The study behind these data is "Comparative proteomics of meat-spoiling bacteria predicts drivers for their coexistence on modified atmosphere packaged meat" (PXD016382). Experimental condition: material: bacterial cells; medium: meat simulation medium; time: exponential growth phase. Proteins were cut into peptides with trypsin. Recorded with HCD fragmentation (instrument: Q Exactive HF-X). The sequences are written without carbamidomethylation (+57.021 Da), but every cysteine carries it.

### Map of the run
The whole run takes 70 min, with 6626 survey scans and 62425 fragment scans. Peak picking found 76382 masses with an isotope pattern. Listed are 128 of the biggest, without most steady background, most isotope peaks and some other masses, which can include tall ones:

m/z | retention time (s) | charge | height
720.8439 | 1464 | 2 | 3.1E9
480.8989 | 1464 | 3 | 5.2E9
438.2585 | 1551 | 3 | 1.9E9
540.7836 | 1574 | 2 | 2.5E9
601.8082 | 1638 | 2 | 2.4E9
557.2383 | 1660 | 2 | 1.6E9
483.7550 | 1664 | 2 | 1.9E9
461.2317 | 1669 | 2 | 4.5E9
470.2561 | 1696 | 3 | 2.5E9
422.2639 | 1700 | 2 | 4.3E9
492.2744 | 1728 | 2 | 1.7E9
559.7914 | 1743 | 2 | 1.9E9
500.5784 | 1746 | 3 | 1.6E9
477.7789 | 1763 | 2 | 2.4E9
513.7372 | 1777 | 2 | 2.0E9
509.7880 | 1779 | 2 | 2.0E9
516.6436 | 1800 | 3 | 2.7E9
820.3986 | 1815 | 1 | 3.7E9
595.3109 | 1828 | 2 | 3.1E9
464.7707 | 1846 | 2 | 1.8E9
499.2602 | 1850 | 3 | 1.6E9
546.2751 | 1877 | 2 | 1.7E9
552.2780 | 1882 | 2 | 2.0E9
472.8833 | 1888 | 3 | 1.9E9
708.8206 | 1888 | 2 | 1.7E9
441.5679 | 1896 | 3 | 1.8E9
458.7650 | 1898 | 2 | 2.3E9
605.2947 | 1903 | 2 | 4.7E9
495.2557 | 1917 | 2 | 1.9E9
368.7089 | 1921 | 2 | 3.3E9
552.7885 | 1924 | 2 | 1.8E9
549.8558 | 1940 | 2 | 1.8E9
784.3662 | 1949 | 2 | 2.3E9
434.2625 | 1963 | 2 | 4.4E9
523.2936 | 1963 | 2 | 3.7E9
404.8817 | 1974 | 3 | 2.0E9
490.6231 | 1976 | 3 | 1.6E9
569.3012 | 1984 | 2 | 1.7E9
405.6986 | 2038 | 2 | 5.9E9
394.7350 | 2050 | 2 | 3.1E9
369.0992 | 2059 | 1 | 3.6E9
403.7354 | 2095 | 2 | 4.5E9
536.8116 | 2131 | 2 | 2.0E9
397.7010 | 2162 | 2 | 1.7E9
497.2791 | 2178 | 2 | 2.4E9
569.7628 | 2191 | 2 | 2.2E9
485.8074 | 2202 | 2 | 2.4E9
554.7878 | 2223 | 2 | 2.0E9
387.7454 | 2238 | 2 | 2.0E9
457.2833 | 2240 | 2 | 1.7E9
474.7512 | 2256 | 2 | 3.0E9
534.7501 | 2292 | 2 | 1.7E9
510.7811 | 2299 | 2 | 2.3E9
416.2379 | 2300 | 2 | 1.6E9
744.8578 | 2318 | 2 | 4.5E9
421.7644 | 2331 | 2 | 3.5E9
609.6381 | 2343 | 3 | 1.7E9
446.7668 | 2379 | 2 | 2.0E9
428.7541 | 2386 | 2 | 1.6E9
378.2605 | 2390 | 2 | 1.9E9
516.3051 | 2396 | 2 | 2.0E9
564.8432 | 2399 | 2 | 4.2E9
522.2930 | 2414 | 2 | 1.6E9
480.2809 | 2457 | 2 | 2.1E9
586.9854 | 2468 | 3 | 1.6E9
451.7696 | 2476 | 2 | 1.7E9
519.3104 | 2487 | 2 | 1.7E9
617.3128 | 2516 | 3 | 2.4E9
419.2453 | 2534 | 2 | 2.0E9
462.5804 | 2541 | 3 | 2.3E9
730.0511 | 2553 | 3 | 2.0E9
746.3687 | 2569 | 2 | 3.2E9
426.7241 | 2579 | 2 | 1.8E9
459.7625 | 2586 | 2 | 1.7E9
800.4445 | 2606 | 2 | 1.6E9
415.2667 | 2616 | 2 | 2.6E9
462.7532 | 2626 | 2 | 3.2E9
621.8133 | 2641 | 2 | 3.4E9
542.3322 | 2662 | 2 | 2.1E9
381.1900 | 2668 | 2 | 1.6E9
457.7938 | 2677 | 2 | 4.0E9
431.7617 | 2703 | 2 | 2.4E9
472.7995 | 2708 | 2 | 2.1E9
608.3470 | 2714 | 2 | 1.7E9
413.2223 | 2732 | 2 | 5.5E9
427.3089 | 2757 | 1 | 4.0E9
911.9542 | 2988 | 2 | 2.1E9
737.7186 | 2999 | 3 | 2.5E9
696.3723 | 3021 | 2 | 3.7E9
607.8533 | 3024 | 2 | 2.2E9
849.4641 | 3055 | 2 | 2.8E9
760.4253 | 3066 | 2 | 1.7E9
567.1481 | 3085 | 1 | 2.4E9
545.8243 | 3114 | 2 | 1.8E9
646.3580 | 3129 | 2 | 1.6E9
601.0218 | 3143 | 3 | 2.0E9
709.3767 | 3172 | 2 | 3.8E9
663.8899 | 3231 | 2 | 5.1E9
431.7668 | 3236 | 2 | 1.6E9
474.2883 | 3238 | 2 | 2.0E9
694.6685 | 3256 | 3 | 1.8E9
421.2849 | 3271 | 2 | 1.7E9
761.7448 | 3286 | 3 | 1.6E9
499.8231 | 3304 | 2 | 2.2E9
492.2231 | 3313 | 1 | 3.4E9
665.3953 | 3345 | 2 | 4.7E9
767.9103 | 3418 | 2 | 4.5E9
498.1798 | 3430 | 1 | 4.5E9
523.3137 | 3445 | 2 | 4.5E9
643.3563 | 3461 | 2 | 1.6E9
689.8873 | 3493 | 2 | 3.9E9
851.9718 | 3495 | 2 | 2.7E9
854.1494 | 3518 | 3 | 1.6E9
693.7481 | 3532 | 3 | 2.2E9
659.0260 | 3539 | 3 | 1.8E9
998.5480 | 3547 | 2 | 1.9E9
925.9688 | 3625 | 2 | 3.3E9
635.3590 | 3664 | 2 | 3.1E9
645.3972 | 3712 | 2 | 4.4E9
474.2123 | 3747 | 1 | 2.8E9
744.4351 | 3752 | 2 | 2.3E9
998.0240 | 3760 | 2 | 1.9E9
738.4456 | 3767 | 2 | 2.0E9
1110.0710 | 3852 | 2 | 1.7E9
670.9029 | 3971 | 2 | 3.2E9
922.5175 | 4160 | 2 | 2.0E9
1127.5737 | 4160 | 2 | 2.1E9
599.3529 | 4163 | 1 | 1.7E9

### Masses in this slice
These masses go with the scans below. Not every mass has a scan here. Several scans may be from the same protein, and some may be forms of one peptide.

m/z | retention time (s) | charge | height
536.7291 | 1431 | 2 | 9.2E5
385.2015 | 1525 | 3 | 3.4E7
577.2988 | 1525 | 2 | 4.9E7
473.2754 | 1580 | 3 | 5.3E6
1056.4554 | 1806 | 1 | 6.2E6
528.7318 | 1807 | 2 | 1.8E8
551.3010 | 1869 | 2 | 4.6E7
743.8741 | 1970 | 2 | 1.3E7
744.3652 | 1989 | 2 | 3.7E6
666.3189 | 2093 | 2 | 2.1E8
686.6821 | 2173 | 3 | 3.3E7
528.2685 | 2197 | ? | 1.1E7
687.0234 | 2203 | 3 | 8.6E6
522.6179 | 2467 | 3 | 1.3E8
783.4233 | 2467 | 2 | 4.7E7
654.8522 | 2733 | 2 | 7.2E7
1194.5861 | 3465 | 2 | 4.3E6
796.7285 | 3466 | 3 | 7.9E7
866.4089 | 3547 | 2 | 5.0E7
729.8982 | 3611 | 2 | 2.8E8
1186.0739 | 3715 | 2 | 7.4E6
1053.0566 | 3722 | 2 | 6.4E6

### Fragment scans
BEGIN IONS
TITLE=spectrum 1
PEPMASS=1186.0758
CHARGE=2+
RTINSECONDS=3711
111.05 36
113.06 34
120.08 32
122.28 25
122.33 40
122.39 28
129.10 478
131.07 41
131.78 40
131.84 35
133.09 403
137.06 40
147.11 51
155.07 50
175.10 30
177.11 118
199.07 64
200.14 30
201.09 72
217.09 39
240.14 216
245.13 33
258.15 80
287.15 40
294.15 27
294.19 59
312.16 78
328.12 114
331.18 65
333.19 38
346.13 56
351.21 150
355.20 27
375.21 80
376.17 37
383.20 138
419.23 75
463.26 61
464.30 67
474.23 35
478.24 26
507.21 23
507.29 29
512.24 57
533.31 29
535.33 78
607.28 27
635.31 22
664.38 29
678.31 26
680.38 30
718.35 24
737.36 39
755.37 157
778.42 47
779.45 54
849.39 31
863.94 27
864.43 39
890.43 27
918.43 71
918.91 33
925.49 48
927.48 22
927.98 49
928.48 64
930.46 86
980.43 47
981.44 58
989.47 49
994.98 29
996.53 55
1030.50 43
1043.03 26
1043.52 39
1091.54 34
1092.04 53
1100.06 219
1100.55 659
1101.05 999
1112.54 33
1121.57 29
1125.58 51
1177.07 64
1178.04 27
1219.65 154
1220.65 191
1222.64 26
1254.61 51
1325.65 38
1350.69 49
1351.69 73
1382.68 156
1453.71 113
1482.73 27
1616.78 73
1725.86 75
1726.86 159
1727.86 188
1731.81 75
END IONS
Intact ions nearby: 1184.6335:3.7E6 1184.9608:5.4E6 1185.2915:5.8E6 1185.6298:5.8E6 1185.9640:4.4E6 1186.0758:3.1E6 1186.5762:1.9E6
Call: [-17.0265]-QSIAEKDYAGAEEAFNEALGFK
Conf.: firm
Assigned peaks:
ion	m/z
imm(F)	120.08
y1-H2O	129.10
y1	147.11
b2	199.07
b3-H2O	294.15
y2	294.19
b3	312.16
y3	351.21
a4	355.20
b4	383.20
y4	464.30
b5	512.24
y5	535.33
y14-H2O 2+	718.35
b7-H2O	737.36
b7	755.37
y7	778.42
a8	890.43
b8	918.43
b17 2+	918.91
y8	925.49
y17 2+	930.46
b9	989.47
y18 2+	994.98
y9	996.53
y19 2+	1030.50
y10	1125.58
precursor-H2O 2+	1177.07
y11	1254.61
y12	1325.65
y13	1382.68
y14	1453.71
y15	1616.78
y16	1731.81

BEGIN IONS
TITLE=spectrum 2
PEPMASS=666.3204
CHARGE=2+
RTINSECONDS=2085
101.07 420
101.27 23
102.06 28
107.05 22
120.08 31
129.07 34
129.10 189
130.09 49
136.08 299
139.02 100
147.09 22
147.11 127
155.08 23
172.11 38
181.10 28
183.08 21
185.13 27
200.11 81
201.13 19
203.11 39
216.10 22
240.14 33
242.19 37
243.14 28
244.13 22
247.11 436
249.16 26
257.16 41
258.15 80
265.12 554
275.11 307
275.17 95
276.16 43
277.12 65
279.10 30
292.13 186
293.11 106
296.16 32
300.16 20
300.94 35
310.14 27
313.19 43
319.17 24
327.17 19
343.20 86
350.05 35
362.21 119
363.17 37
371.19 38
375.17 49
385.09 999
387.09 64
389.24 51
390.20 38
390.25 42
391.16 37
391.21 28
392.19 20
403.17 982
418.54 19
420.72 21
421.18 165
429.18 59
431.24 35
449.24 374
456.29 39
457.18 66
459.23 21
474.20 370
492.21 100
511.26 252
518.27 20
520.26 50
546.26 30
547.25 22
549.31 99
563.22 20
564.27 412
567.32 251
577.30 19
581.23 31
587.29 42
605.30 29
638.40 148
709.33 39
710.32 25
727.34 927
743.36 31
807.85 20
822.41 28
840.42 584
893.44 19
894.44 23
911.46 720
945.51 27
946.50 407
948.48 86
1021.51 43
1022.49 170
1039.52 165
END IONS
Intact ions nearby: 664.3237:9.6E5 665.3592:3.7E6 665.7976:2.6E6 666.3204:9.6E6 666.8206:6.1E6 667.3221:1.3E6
Call: EYQALYDSSQK
Conf.: firm
Assigned peaks:
ion	m/z
imm(Q)	101.07
a1	102.06
y1-H2O	129.10
y1-NH3	130.09
imm(Y)	136.08
y1	147.11
internal-QA-CO	172.11
internal-AL	185.13
internal-QA	200.11
internal-SQ	216.10
y2-H2O	257.16
y2-NH3	258.15
a2	265.12
b2-H2O	275.11
y2	275.17
internal-YD	279.10
internal-YQ	292.13
b2	293.11
internal-QAL	313.19
y3	362.21
internal-YQA	363.17
internal-LYD	392.19
b3-H2O	403.17
y7 2+	420.72
b3	421.18
y4-H2O	431.24
y4	449.24
b4-H2O	474.20
b4	492.21
y9-H2O 2+	511.26
y9 2+	520.26
y5-H2O	546.26
y5-NH3	547.25
y5	564.27
a5	577.30
b5-H2O	587.29
b5	605.30
y6-H2O	709.33
y6	727.34
y7-H2O	822.41
y7	840.42
y8-H2O	893.44
y8	911.46
y9-H2O	1021.51
y9-NH3	1022.49
y9	1039.52

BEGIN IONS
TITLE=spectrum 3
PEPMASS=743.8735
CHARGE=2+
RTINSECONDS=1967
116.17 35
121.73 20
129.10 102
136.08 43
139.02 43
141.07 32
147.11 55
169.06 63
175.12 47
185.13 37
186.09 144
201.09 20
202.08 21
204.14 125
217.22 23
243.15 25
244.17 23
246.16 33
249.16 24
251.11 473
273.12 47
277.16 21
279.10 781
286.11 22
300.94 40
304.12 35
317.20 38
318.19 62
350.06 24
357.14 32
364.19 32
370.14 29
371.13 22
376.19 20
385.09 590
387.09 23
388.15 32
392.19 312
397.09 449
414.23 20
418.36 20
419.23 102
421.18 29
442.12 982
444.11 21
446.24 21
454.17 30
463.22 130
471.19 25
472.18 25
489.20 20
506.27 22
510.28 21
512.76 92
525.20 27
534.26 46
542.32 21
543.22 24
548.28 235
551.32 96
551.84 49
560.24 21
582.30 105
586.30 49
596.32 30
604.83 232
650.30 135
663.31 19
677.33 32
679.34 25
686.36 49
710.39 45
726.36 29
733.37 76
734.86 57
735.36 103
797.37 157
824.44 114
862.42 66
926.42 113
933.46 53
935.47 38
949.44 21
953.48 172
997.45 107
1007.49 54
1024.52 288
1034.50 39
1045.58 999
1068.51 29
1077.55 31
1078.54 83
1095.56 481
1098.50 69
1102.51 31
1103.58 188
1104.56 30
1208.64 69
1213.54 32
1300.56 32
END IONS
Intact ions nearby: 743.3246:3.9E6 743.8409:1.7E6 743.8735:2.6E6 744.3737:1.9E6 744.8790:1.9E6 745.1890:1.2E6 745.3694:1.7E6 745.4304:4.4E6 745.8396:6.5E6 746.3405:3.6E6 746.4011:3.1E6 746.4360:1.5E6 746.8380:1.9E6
Call: DYIAAENKYTNGK
Conf.: firm
Assigned peaks:
ion	m/z
y1-H2O	129.10
imm(Y)	136.08
y1	147.11
internal-IA	185.13
internal-AE	201.09
y2	204.14
internal-NK	243.15
internal-YI-CO	249.16
a2	251.11
internal-YI	277.16
b2	279.10
a3	364.19
b3	392.19
y4	419.23
b4	463.22
a5	506.27
y9 2+	512.76
b5	534.26
y10 2+	548.28
y5	582.30
y11-NH3 2+	596.32
y11 2+	604.83
b6	663.31
y12 2+	686.36
y6	710.39
precursor-H2O 2+	734.86
precursor-NH3 2+	735.36
y7	824.44
y8-H2O	935.47
y8	953.48
y9-NH3	1007.49
y9	1024.52
b9	1068.51
y10-H2O	1077.55
y10-NH3	1078.54
y10	1095.56
y11	1208.64
Likely interfering peptide: ANSDTAEFGM[+15.9949]EAAR, charge 2, m/z 743.33; its peaks: y1 175.12, b2 186.09, y2 246.16, b3 273.12, y3 317.20, b4 388.15, y4 446.24, b6 560.24, y6 650.30, y7 797.37, y8 926.42, y9 997.45, y10 1098.50, y12 1300.56

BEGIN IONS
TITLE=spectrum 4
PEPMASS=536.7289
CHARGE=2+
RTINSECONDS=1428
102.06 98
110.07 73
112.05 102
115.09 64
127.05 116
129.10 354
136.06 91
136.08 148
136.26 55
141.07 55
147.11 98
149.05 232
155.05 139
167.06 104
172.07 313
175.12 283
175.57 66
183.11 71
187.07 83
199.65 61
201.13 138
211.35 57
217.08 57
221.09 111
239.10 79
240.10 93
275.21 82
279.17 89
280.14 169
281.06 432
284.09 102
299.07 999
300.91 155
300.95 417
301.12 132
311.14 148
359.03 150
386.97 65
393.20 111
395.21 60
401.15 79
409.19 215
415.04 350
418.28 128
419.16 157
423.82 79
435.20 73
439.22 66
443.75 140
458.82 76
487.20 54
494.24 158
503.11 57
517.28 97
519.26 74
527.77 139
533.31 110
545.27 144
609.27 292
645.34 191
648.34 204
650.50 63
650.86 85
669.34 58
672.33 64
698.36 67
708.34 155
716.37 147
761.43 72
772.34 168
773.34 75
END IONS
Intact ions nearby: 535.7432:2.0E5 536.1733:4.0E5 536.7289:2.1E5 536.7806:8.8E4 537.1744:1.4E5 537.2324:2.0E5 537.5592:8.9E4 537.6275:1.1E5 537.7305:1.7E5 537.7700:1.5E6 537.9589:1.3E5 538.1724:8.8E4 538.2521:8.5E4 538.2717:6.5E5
Call: GNEYDTAM[+15.9949]R
Conf.: firm
Assigned peaks:
ion	m/z
imm(E)	102.06
imm(Y)	136.08
b2-NH3	155.05
b2	172.07
y1	175.12
b3-NH3	284.09
b3	301.12
y3	393.20
y4	494.24
y5-CH4SO	545.27
y5	609.27
y6-CH4SO	708.34
y6	772.34

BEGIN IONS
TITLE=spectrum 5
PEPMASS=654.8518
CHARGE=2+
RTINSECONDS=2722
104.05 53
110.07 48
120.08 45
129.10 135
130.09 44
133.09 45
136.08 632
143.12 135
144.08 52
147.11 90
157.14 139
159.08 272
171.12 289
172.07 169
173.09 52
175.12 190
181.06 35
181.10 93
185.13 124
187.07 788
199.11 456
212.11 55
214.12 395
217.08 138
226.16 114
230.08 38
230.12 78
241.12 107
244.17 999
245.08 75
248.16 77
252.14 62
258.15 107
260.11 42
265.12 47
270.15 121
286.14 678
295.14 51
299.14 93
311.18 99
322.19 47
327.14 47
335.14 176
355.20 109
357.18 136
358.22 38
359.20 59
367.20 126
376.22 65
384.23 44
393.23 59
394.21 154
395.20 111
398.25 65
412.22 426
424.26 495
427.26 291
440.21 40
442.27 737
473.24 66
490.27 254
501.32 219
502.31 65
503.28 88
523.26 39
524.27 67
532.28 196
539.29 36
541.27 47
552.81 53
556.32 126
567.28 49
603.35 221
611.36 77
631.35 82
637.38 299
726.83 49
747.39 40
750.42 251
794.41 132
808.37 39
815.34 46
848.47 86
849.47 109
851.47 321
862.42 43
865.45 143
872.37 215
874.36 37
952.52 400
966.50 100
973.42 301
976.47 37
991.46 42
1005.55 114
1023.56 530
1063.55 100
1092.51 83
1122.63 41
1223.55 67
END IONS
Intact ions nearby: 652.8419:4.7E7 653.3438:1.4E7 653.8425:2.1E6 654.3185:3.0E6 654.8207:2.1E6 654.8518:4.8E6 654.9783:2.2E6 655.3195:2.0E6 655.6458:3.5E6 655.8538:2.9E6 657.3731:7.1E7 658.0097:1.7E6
Call: DAVATTFLNQTK
Conf.: firm
Assigned peaks:
ion	m/z
imm(F)	120.08
y1-H2O	129.10
y1-NH3	130.09
y1	147.11
a2	159.08
b2	187.07
y2	248.16
a3	258.15
b3	286.14
b4	357.18
y3-NH3	359.20
y6-NH3 2+	367.20
y3	376.22
y4-NH3	473.24
y4	490.27
y9-H2O 2+	503.28
b6-H2O	541.27
y10-H2O 2+	552.81
y5	603.35
y6	750.42
y7	851.47
y8	952.52
y9-H2O	1005.55
y9	1023.56
y10	1122.63
Likely interfering peptide: IAYYTQMTEDMDPTKR, charge 3, m/z 654.98; its peaks: y1 175.12, b2 185.13, y4 501.32, y6 747.39, y7 862.42, y8 991.46, y9 1092.51, y10 1223.55

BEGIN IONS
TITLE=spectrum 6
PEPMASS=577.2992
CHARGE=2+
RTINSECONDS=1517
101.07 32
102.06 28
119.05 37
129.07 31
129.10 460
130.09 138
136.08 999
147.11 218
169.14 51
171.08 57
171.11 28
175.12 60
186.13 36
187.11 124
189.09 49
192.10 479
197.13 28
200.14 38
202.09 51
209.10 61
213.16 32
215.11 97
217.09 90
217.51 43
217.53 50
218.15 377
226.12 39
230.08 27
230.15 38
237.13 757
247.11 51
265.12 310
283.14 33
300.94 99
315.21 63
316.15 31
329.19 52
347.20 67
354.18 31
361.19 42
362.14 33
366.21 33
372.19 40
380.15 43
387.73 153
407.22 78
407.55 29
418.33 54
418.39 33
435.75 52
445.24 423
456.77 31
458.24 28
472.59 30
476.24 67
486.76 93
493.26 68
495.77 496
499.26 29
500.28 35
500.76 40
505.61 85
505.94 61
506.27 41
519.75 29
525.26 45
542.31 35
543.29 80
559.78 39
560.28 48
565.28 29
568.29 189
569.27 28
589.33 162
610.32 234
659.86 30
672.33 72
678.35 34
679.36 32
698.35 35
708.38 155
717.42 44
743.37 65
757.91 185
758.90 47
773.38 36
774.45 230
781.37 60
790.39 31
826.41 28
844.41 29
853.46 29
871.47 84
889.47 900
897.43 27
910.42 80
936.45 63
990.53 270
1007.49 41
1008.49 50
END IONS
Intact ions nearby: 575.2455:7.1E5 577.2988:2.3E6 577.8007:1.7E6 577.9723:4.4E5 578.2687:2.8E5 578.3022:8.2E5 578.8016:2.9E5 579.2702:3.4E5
Call: YTN[+0.9840]GKLEEAK
Conf.: firm
Assigned peaks:
ion	m/z
imm(E)	102.06
y1-H2O	129.10
y1-NH3	130.09
imm(Y)	136.08
y1	147.11
internal-GK	186.13
internal-TN[+0.9840]-CO	189.09
y2-H2O	200.14
internal-TN[+0.9840]	217.09
y2	218.15
a2	237.13
b2-H2O	247.11
b2	265.12
b5 2+	283.14
y3-H2O	329.19
y3	347.20
b3-H2O	362.14
b3	380.15
y7 2+	387.73
y8 2+	445.24
y4	476.24
y9-H2O 2+	486.76
y9 2+	495.77
internal-KLEE	500.28
precursor-H2O 2+	568.29
y5	589.33
b6	678.35
y6	717.42
y7	774.45
y8-H2O	871.47
y8	889.47
b8	936.45
y9	990.53
b9	1007.49
b9 13C	1008.49

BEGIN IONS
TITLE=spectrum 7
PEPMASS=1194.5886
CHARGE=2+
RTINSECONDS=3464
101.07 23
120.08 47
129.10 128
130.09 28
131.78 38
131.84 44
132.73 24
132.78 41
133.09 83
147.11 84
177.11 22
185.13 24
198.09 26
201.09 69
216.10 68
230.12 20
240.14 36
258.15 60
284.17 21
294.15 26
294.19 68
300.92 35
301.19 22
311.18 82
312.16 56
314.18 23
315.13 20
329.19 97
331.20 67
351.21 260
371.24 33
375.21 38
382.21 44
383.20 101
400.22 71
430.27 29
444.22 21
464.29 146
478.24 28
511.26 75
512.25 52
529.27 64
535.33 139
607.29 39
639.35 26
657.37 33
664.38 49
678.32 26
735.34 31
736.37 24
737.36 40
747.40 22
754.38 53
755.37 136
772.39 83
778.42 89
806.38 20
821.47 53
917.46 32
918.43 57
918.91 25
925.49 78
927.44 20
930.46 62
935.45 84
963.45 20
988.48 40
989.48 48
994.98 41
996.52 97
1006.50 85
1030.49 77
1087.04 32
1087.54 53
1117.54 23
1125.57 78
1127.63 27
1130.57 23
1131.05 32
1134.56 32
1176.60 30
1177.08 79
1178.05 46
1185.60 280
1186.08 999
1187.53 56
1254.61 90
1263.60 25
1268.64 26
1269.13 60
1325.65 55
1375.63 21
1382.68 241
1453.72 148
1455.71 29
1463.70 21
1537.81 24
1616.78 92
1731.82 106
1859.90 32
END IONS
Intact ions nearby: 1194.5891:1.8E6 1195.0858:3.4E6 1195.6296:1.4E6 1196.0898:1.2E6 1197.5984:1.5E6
Against scan 1, this peptide measures about 17.03 Da heavier. The peaks in common include that scan's y12, y13, y14, y15, y16, y17 2+, y18 2+ and y19 2+. Moved by the same mass: that scan's b2 to 216.10, b3 to 329.19, b4 to 400.22, b5 to 529.27, b7 to 772.39.
Call: QSIAEKDYAGAEEAFNEALGFK
Conf.: firm
Assigned peaks:
ion	m/z
a1	101.07
imm(F)	120.08
y1-H2O	129.10
y1-NH3	130.09
y1	147.11
internal-IA	185.13
b2-H2O	198.09
internal-AE	201.09
b2	216.10
internal-EK-H2O	240.14
internal-EK	258.15
y2	294.19
a3	301.19
b3-H2O	311.18
b3-NH3	312.16
internal-IAE	314.18
internal-NEA	315.13
b3	329.19
y3	351.21
b4-H2O	382.21
b4-NH3	383.20
b4	400.22
internal-AEKD	444.22
y4	464.29
b5-H2O	511.26
b5-NH3	512.25
b5	529.27
y5	535.33
b6-H2O	639.35
b6	657.37
y6	664.38
b7-H2O	754.38
b7-NH3	755.37
b7	772.39
y7	778.42
b8-H2O	917.46
b8-NH3	918.43
b17-NH3 2+	918.91
y8	925.49
y17 2+	930.46
b9-H2O	988.48
b9-H2O 13C	989.48
y18 2+	994.98
y9	996.52
b9	1006.50
y19 2+	1030.49
y20 2+	1087.04
y20 2+ 13C	1087.54
y10	1125.57
b11	1134.56
precursor-NH3 2+	1186.08
y11	1254.61
b12	1263.60
y12	1325.65
y13	1382.68
y14	1453.72
y15	1616.78
y16	1731.82
y17	1859.90

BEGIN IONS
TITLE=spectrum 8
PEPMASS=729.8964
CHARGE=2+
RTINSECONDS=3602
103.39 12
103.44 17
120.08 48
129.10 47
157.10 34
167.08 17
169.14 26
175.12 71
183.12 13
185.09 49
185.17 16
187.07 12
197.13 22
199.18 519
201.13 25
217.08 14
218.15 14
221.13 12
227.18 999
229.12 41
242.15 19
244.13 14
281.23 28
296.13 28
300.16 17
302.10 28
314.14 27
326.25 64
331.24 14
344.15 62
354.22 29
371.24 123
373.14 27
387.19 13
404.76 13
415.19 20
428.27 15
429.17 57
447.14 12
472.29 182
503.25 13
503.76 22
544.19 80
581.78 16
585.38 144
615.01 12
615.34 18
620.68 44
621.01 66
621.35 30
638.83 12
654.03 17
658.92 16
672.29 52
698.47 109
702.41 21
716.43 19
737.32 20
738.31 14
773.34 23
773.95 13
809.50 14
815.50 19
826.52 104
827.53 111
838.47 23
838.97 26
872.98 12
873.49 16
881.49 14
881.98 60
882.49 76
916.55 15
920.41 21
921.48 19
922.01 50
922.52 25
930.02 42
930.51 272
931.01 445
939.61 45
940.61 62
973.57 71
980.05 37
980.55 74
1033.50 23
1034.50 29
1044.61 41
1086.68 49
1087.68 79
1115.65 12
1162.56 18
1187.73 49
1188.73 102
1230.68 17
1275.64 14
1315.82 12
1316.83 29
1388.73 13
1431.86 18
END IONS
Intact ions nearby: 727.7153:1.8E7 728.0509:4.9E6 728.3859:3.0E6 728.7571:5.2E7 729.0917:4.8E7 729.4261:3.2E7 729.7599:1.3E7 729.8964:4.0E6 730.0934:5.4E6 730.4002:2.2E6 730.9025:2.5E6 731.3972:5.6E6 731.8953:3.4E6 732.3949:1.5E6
Call: LDDAAGTIEELLAK
Conf.: good
Assigned peaks:
ion	m/z
y1-H2O	129.10
a2	201.13
y2	218.15
b2	229.12
y3	331.24
b3	344.15
a4	387.19
b4	415.19
y6	702.41
y7	815.50
y8	916.55
y9	973.57
y10	1044.61
y11	1115.65
y12	1230.68

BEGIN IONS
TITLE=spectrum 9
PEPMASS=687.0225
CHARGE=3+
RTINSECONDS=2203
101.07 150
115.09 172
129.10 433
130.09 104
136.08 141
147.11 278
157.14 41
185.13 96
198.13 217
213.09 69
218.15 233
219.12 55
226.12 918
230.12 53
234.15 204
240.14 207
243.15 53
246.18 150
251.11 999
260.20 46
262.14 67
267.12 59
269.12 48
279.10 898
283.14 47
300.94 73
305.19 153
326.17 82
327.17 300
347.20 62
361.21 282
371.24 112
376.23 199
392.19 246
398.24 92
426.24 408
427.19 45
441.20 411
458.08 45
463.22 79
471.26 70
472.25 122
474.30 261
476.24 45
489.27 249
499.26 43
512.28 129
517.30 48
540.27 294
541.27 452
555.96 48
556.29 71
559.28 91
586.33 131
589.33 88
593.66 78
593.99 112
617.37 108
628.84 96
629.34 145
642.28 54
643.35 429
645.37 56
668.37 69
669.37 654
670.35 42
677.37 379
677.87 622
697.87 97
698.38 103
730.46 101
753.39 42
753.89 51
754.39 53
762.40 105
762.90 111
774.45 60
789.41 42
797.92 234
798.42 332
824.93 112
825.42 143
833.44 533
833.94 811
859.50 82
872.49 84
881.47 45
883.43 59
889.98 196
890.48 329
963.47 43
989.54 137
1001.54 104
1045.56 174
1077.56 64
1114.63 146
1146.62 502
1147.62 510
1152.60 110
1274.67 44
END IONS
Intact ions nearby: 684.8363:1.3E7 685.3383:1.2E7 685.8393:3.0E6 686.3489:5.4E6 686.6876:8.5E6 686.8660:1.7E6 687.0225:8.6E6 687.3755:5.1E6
Call: DYIAAENKYTNGKLEEAK selected as M+2
Conf.: firm
Assigned peaks:
ion	m/z
y1-H2O	129.10
y1-NH3	130.09
imm(Y)	136.08
y1	147.11
y2	218.15
a2	251.11
b2	279.10
y3	347.20
internal-KLE	371.24
b3	392.19
b4	463.22
y4	476.24
y15 3+	555.96
y15 3+ 13C	556.29
y5	589.33
y16 3+	593.66
y16 3+ 13C	593.99
y12 2+	697.87
y12 2+ 13C	698.38
y13-H2O 2+	753.39
y13-NH3 2+	753.89
y13-NH3 2+ 13C	754.39
y13 2+	762.40
y13 2+ 13C	762.90
y7	774.45
y14-NH3 2+	789.41
y14 2+	797.92
y14 2+ 13C	798.42
y15-NH3 2+	824.93
y15-NH3 2+ 13C	825.42
y15 2+	833.44
y15 2+ 13C	833.94
y16-NH3 2+	881.47
y16 2+	889.98
y16 2+ 13C	890.48
y9	989.54
y10	1152.60

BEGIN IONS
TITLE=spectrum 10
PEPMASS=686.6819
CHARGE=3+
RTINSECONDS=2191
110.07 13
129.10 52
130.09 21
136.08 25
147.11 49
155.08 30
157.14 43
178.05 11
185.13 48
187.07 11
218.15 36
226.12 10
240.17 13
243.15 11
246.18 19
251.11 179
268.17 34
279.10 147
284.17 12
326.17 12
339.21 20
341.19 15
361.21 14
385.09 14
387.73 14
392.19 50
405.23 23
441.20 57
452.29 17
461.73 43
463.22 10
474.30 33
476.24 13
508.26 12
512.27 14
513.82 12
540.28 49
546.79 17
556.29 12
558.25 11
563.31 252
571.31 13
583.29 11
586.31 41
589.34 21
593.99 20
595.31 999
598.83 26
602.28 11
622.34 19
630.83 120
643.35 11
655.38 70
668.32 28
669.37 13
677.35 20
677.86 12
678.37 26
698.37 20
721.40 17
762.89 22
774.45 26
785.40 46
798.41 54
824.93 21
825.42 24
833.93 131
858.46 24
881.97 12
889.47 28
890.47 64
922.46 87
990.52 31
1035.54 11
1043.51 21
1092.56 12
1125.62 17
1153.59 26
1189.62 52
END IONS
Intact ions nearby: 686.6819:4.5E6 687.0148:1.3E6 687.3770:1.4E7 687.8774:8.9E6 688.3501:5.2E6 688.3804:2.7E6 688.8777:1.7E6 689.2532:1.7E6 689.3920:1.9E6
Relative to scan 6, the neutral mass is about 904.44 Da heavier. Recurring here: scan 6's y1, y2, y4, y7, y7 2+, y8 and y9.
Call: DYIAAENKYTN[+0.9840]GKLEEAK
Conf.: firm
Assigned peaks:
ion	m/z
y1-H2O	129.10
y1-NH3	130.09
imm(Y)	136.08
y1	147.11
y2	218.15
a2	251.11
b2	279.10
y7 2+	387.73
b3	392.19
b4	463.22
y4	476.24
y15 3+	556.29
y5-H2O	571.31
y16 3+	593.99
y12 2+	698.37
y13 2+	762.89
y7	774.45
y14 2+	798.41
y15-H2O 2+	824.93
y15-NH3 2+	825.42
y15 2+	833.93
y8	889.47
y16 2+	890.47
y9	990.52
y10	1153.59

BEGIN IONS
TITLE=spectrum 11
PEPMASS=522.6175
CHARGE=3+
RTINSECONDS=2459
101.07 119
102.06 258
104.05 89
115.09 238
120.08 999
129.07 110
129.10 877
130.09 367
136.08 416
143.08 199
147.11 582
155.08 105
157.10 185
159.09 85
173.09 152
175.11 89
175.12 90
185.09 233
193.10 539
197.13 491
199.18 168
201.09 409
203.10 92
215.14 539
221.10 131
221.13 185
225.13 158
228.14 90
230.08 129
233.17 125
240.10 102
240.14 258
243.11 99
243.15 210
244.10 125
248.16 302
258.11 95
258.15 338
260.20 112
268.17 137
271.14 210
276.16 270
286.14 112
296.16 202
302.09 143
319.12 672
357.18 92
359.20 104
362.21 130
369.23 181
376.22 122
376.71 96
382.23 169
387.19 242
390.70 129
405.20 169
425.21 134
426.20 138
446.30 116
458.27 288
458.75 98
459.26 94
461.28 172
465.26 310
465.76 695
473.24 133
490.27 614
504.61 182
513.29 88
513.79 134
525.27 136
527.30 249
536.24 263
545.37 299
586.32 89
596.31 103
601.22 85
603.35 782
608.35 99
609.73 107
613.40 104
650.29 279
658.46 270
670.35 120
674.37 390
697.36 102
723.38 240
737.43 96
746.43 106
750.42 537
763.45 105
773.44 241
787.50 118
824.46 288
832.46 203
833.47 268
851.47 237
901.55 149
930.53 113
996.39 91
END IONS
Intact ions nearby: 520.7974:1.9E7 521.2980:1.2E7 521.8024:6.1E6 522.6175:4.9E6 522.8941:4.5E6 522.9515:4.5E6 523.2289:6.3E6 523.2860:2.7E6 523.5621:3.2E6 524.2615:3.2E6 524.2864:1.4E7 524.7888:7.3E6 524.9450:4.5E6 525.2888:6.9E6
Relative to scan 5, this peptide measures about 257.14 Da heavier. The peaks in common include that scan's y1, y2, y3, y4, y5, y6 and y7.
Call: EKDAVATTFLNQTK
Conf.: firm
Assigned peaks:
ion	m/z
imm(Q)	101.07
a1	102.06
imm(F)	120.08
y1-H2O	129.10
y1-NH3	130.09
y1	147.11
b2-H2O	240.14
y2	248.16
b2	258.15
internal-DAV	286.14
internal-DAVA	357.18
y3-NH3	359.20
internal-TFL	362.21
y3	376.22
b4-H2O	426.20
y4-NH3	473.24
y4	490.27
b5-H2O	525.27
y5-NH3	586.32
b6-H2O	596.31
y5	603.35
b7-H2O	697.36
y6	750.42
y7-H2O	833.47
y7	851.47
Likely interfering peptide: AANEIVTVVK, charge 2, m/z 522.31; its peaks: b2 143.08, y4 446.30, y5 545.37, y6 658.46, y7 787.50, y8 901.55

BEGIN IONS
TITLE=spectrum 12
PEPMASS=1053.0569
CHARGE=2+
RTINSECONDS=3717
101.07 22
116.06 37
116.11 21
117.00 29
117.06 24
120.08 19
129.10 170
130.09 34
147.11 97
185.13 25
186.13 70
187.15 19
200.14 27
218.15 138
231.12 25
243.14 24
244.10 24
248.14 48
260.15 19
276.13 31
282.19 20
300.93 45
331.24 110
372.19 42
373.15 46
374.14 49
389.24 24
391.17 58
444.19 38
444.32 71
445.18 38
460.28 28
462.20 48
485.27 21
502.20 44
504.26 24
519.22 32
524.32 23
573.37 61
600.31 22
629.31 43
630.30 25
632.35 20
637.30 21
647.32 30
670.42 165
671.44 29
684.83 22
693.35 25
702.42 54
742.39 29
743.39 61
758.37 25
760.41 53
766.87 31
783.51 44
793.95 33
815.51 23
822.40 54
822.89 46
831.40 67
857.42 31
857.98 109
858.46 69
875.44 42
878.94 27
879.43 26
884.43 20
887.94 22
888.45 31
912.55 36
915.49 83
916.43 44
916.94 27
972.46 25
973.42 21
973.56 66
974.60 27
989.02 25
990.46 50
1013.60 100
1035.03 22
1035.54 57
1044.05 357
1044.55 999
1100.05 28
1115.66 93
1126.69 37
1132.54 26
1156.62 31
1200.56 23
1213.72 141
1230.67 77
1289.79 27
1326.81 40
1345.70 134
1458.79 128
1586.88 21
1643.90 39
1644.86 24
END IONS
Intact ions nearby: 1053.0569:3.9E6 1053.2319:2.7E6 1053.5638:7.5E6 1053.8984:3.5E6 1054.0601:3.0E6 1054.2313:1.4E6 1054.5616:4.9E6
Against scan 8, the neutral mass is about 646.32 Da heavier. Recurring here: that scan's y2, y3, y9 and y12. Moved by the same mass: scan 8's b2 to 875.44 (b8 here), b3 to 990.46 (b9 here).
Call: QFDAGKLDDAAGTIEELLAK
Conf.: firm
Assigned peaks:
ion	m/z
a1	101.07
imm(F)	120.08
y1-H2O	129.10
y1-NH3	130.09
y1	147.11
internal-LA	185.13
internal-GK	186.13
y2-H2O	200.14
y2	218.15
internal-IE	243.14
internal-DAG	244.10
a2	248.14
y3	331.24
b3-H2O	373.15
b3-NH3	374.14
b3	391.17
b4-H2O	444.19
y4	444.32
b4-NH3	445.18
b4	462.20
b5-NH3	502.20
b5	519.22
y5	573.37
b6-H2O	629.31
b6-NH3	630.30
b6	647.32
b14-H2O 2+	693.35
b7-H2O	742.39
b7-NH3	743.39
b7	760.41
b15 2+	766.87
y15 2+	793.95
b16-NH3 2+	822.89
b16 2+	831.40
b8-H2O	857.42
y17 2+	857.98
b8	875.44
b17-H2O 2+	878.94
b17-NH3 2+	879.43
b17 2+	887.94
b17 2+ 13C	888.45
y18 2+	915.49
b9-H2O	972.46
y9	973.56
y19 2+	989.02
b9	990.46
precursor-H2O 2+	1044.05
precursor-NH3 2+	1044.55
b11	1132.54
y12	1230.67
y13	1345.70
y14	1458.79
y15	1586.88
y16	1643.90

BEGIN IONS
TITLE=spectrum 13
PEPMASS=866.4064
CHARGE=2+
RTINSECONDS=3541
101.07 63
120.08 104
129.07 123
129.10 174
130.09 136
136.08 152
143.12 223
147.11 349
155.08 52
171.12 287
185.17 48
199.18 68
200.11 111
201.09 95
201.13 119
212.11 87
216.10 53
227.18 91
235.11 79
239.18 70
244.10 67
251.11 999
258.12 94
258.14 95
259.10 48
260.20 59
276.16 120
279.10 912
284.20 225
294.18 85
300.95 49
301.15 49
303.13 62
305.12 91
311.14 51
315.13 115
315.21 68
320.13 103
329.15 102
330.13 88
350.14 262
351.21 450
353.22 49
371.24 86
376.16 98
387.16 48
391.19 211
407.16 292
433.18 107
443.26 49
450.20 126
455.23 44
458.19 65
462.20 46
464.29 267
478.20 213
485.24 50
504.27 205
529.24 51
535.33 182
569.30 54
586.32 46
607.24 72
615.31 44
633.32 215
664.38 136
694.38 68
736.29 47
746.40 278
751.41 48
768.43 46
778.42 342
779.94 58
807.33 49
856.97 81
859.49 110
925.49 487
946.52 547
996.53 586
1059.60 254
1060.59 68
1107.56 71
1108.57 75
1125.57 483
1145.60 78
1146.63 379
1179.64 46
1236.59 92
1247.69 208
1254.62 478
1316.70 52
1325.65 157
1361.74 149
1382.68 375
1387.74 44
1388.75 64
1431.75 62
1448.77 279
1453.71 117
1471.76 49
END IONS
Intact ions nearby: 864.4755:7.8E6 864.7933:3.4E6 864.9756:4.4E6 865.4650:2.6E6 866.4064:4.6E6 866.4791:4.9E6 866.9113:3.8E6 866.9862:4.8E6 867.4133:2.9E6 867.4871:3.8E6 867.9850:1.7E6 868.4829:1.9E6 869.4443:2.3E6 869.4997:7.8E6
Compared with scan 7, this peptide measures about 656.36 Da lighter. Shared peaks include scan 7's y7, y8, y9, y10, y11, y12, y13 and y14. Moved by the same mass: that scan's b9 to 350.14 (b3 here), b11 to 478.20 (b5 here), b12 to 607.24 (b6 here).
Call: DYAGAEEAFNEALGFK
Conf.: firm
Assigned peaks:
ion	m/z
internal-AG-CO	101.07
imm(F)	120.08
internal-AG	129.07
y1-H2O	129.10
y1-NH3	130.09
imm(Y)	136.08
y1	147.11
internal-AGA	200.11
internal-AE	201.09
internal-NE-CO	216.10
internal-YA	235.11
internal-NE	244.10
a2	251.11
internal-EE	259.10
b2	279.10
y2	294.18
internal-NEA	315.13
internal-AGAE	329.15
internal-AEE	330.13
b3	350.14
y3	351.21
internal-GAEE	387.16
b4	407.16
internal-EAFN	462.20
y4	464.29
b5	478.20
y5	535.33
b6	607.24
y6	664.38
b7	736.29
y7	778.42
b8	807.33
y8	925.49
y9	996.53
y10-H2O	1107.56
y10	1125.57
y11-H2O	1236.59
y11	1254.62
y12	1325.65
y13	1382.68
y14	1453.71
Likely interfering peptide: GLLSNTSISILEIDEK, charge 2, m/z 866.49; its peaks: b2 171.12, y2 276.16, b3 284.20, b4 371.24, y3 391.19, y4 504.27, b6 586.32, y5 633.32, y6 746.40, y7 859.49, y8 946.52, y9 1059.60, y11 1247.69, y12 1361.74, y13 1448.77

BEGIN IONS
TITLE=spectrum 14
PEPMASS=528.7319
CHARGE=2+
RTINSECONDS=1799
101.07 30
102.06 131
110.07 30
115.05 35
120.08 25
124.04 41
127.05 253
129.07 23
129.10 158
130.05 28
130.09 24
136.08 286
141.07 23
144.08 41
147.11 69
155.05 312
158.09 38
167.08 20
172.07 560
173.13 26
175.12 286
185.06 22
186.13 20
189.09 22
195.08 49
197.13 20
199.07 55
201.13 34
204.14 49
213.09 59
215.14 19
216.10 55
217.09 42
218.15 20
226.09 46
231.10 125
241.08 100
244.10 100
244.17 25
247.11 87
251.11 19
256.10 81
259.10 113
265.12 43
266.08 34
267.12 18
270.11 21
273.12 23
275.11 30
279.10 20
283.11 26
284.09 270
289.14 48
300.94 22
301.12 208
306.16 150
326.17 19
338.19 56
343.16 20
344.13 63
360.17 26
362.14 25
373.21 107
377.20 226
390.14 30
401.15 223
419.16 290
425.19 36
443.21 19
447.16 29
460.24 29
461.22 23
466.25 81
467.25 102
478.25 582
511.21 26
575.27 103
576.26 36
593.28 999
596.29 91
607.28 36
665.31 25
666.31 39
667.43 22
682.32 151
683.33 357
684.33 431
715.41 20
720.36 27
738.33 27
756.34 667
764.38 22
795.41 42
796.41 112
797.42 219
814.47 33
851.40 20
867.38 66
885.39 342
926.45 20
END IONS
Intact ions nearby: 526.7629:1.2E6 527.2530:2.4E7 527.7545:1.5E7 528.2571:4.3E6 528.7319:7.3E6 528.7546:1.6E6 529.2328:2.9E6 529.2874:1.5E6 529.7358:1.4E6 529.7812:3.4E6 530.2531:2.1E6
Compared with scan 4, the neutral mass is about 15.99 Da lighter. Recurring here: scan 4's b2, b3 and y1. Shifted by that mass: scan 4's y3 to 377.20, y4 to 478.25, y5 to 593.28, y6 to 756.34.
Call: GNEYDTAMR
Conf.: firm
Assigned peaks:
ion	m/z
imm(E)	102.06
imm(Y)	136.08
a2	144.08
b2-NH3	155.05
y1-NH3	158.09
b2	172.07
y1	175.12
internal-DT-CO	189.09
internal-DT-H2O	199.07
internal-DT	217.09
internal-YD-CO	251.11
a3	273.12
internal-YD	279.10
b3-H2O	283.11
b3-NH3	284.09
y2-NH3	289.14
b3	301.12
y2	306.16
y3-NH3	360.17
y3	377.20
internal-DTAM	419.16
b4-NH3	447.16
y4-H2O	460.24
y4-NH3	461.22
y4	478.25
y5-H2O	575.27
y5	593.28
y6-H2O	738.33
y6	756.34
y7-H2O	867.38
y7	885.39
Likely interfering peptide: NEVQTIPEK, charge 2, m/z 529.29; its peaks: y1 147.11, b2 244.10, b3 343.16, y3 373.21, y6 715.41, y7 814.47

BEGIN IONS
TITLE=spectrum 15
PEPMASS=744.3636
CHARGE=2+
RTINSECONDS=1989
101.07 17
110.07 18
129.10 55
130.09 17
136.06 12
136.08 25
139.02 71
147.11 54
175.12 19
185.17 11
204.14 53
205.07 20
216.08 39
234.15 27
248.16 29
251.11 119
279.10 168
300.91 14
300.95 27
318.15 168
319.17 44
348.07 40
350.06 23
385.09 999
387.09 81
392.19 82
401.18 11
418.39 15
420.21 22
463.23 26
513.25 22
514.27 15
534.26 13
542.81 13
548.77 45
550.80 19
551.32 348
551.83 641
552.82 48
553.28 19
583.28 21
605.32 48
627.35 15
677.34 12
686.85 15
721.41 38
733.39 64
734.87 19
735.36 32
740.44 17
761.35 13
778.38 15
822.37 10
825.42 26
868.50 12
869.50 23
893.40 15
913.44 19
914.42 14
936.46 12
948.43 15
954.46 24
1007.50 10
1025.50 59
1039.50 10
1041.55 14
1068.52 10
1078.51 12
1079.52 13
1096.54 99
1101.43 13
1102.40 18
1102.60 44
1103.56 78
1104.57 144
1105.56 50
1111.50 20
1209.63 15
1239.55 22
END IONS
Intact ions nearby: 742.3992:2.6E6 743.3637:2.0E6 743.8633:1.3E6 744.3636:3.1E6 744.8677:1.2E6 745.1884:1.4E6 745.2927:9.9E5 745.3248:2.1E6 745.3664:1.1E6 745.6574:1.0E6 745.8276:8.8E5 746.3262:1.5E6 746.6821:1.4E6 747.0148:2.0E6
Relative to scan 3, this peptide measures about 0.98 Da heavier. Recurring here: scan 3's b2, b3, b4, b5, b9, y1 and y2. Moved by the same mass: scan 3's y4 to 420.21, y5 to 583.28, y7 to 825.42, y8 to 954.46, y9 to 1025.50.
Call: DYIAAENKYTN[+0.9840]GK
Conf.: firm
Assigned peaks:
ion	m/z
y1-H2O	129.10
y1-NH3	130.09
imm(Y)	136.08
y1	147.11
y2	204.14
a2	251.11
b2	279.10
y3	319.17
b3	392.19
y4	420.21
b4	463.23
y9 2+	513.25
b5	534.26
y10 2+	548.77
y5	583.28
y11 2+	605.32
y12 2+	686.85
precursor-H2O 2+	735.36
y7	825.42
y8-H2O	936.46
y8	954.46
y9-H2O	1007.50
y9	1025.50
b9	1068.52
y10-NH3	1079.52
y10	1096.54
y11	1209.63

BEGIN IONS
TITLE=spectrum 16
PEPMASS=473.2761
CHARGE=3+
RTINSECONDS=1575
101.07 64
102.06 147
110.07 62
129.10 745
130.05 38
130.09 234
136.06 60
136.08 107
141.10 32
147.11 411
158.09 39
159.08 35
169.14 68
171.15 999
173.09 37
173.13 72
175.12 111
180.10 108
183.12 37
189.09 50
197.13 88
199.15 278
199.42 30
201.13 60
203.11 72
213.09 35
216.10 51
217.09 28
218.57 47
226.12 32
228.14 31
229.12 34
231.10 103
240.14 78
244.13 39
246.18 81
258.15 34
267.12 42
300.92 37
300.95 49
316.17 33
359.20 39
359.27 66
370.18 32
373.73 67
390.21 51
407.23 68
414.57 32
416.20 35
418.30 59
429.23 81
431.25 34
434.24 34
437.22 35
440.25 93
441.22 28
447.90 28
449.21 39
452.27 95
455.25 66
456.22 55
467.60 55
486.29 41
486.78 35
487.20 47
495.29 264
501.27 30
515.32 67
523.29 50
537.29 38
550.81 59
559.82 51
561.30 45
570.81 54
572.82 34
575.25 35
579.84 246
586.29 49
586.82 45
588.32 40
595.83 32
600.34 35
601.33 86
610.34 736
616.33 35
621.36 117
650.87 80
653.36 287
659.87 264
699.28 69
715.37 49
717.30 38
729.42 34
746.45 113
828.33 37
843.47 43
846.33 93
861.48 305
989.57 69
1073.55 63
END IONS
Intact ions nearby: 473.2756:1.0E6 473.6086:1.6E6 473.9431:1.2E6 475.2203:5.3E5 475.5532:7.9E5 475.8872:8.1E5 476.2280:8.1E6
Call: VVTEKN[+0.9840]GSKDLVK
Conf.: firm
Assigned peaks:
ion	m/z
imm(E)	102.06
y1-H2O	129.10
y1-NH3	130.09
y1	147.11
a2	171.15
internal-VT-CO	173.13
internal-VT-H2O	183.12
b2	199.15
internal-VT	201.13
internal-TE-CO	203.11
internal-TE-H2O	213.09
internal-DL	229.12
internal-TE	231.10
internal-EK-H2O	240.14
internal-KN[+0.9840]	244.13
y2	246.18
internal-EK	258.15
internal-TEK	359.20
y3	359.27
y7 2+	373.73
y11 3+	407.23
y8 2+	431.25
y12 3+	440.25
precursor-NH3 3+	467.60
y9-H2O 2+	486.29
y9-NH3 2+	486.78
y9 2+	495.29
y10-H2O 2+	550.81
y10 2+	559.82
b11 2+	586.82
y11-H2O 2+	601.33
y11 2+	610.34
y12-H2O 2+	650.87
y12 2+	659.87
y7-NH3	729.42
y7	746.45
y8-H2O	843.47
y8	861.48
y9	989.57

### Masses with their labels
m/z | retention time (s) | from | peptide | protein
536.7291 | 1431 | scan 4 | GNEYDTAM[+15.9949]R | Lipoprotein (A0AAW9K2Y8)
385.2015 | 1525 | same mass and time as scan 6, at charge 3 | YTN[+0.9840]GKLEEAK | Lipoprotein (A0AAW9K2Y8)
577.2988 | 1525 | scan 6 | YTN[+0.9840]GKLEEAK | Lipoprotein (A0AAW9K2Y8)
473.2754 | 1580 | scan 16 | VVTEKN[+0.9840]GSKDLVK | Lipoprotein (A0AAW9K2Y8)
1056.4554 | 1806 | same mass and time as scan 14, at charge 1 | GNEYDTAMR | Lipoprotein (A0AAW9K2Y8)
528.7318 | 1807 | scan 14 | GNEYDTAMR | Lipoprotein (A0AAW9K2Y8)
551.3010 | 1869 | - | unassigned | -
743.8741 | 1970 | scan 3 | DYIAAENKYTNGK | Lipoprotein (A0AAW9K2Y8)
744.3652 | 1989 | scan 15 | DYIAAENKYTN[+0.9840]GK | Lipoprotein (A0AAW9K2Y8)
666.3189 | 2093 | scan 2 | EYQALYDSSQK | Lipoprotein (A0AAW9K2Y8)
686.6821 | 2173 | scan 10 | DYIAAENKYTN[+0.9840]GKLEEAK | Lipoprotein (A0AAW9K2Y8)
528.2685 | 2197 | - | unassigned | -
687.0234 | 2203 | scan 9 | DYIAAENKYTNGKLEEAK selected as M+2 | Lipoprotein (A0AAW9K2Y8)
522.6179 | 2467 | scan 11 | EKDAVATTFLNQTK | Lipoprotein (A0AAW9K2Y8)
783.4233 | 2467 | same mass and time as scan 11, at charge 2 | EKDAVATTFLNQTK | Lipoprotein (A0AAW9K2Y8)
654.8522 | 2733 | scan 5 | DAVATTFLNQTK | Lipoprotein (A0AAW9K2Y8)
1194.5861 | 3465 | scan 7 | QSIAEKDYAGAEEAFNEALGFK | Lipoprotein (A0AAW9K2Y8)
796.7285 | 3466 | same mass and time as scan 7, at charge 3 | QSIAEKDYAGAEEAFNEALGFK | Lipoprotein (A0AAW9K2Y8)
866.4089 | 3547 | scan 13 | DYAGAEEAFNEALGFK | Lipoprotein (A0AAW9K2Y8)
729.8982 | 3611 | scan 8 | LDDAAGTIEELLAK | Lipoprotein (A0AAW9K2Y8)
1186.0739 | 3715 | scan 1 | [-17.0265]-QSIAEKDYAGAEEAFNEALGFK | Lipoprotein (A0AAW9K2Y8)
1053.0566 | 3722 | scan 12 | QFDAGKLDDAAGTIEELLAK | Lipoprotein (A0AAW9K2Y8)

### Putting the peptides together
- Scans 1, 2, 3, 4, 5, 6, 7, 8, 9, 10, 11, 12, 13, 14, 15 and 16: 12 peptides of Lipoprotein (RAK27_10515, A0AAW9K2Y8). These scans cover residues 36-44, 48-101, 107-119 and 137-167 of its 355 residues.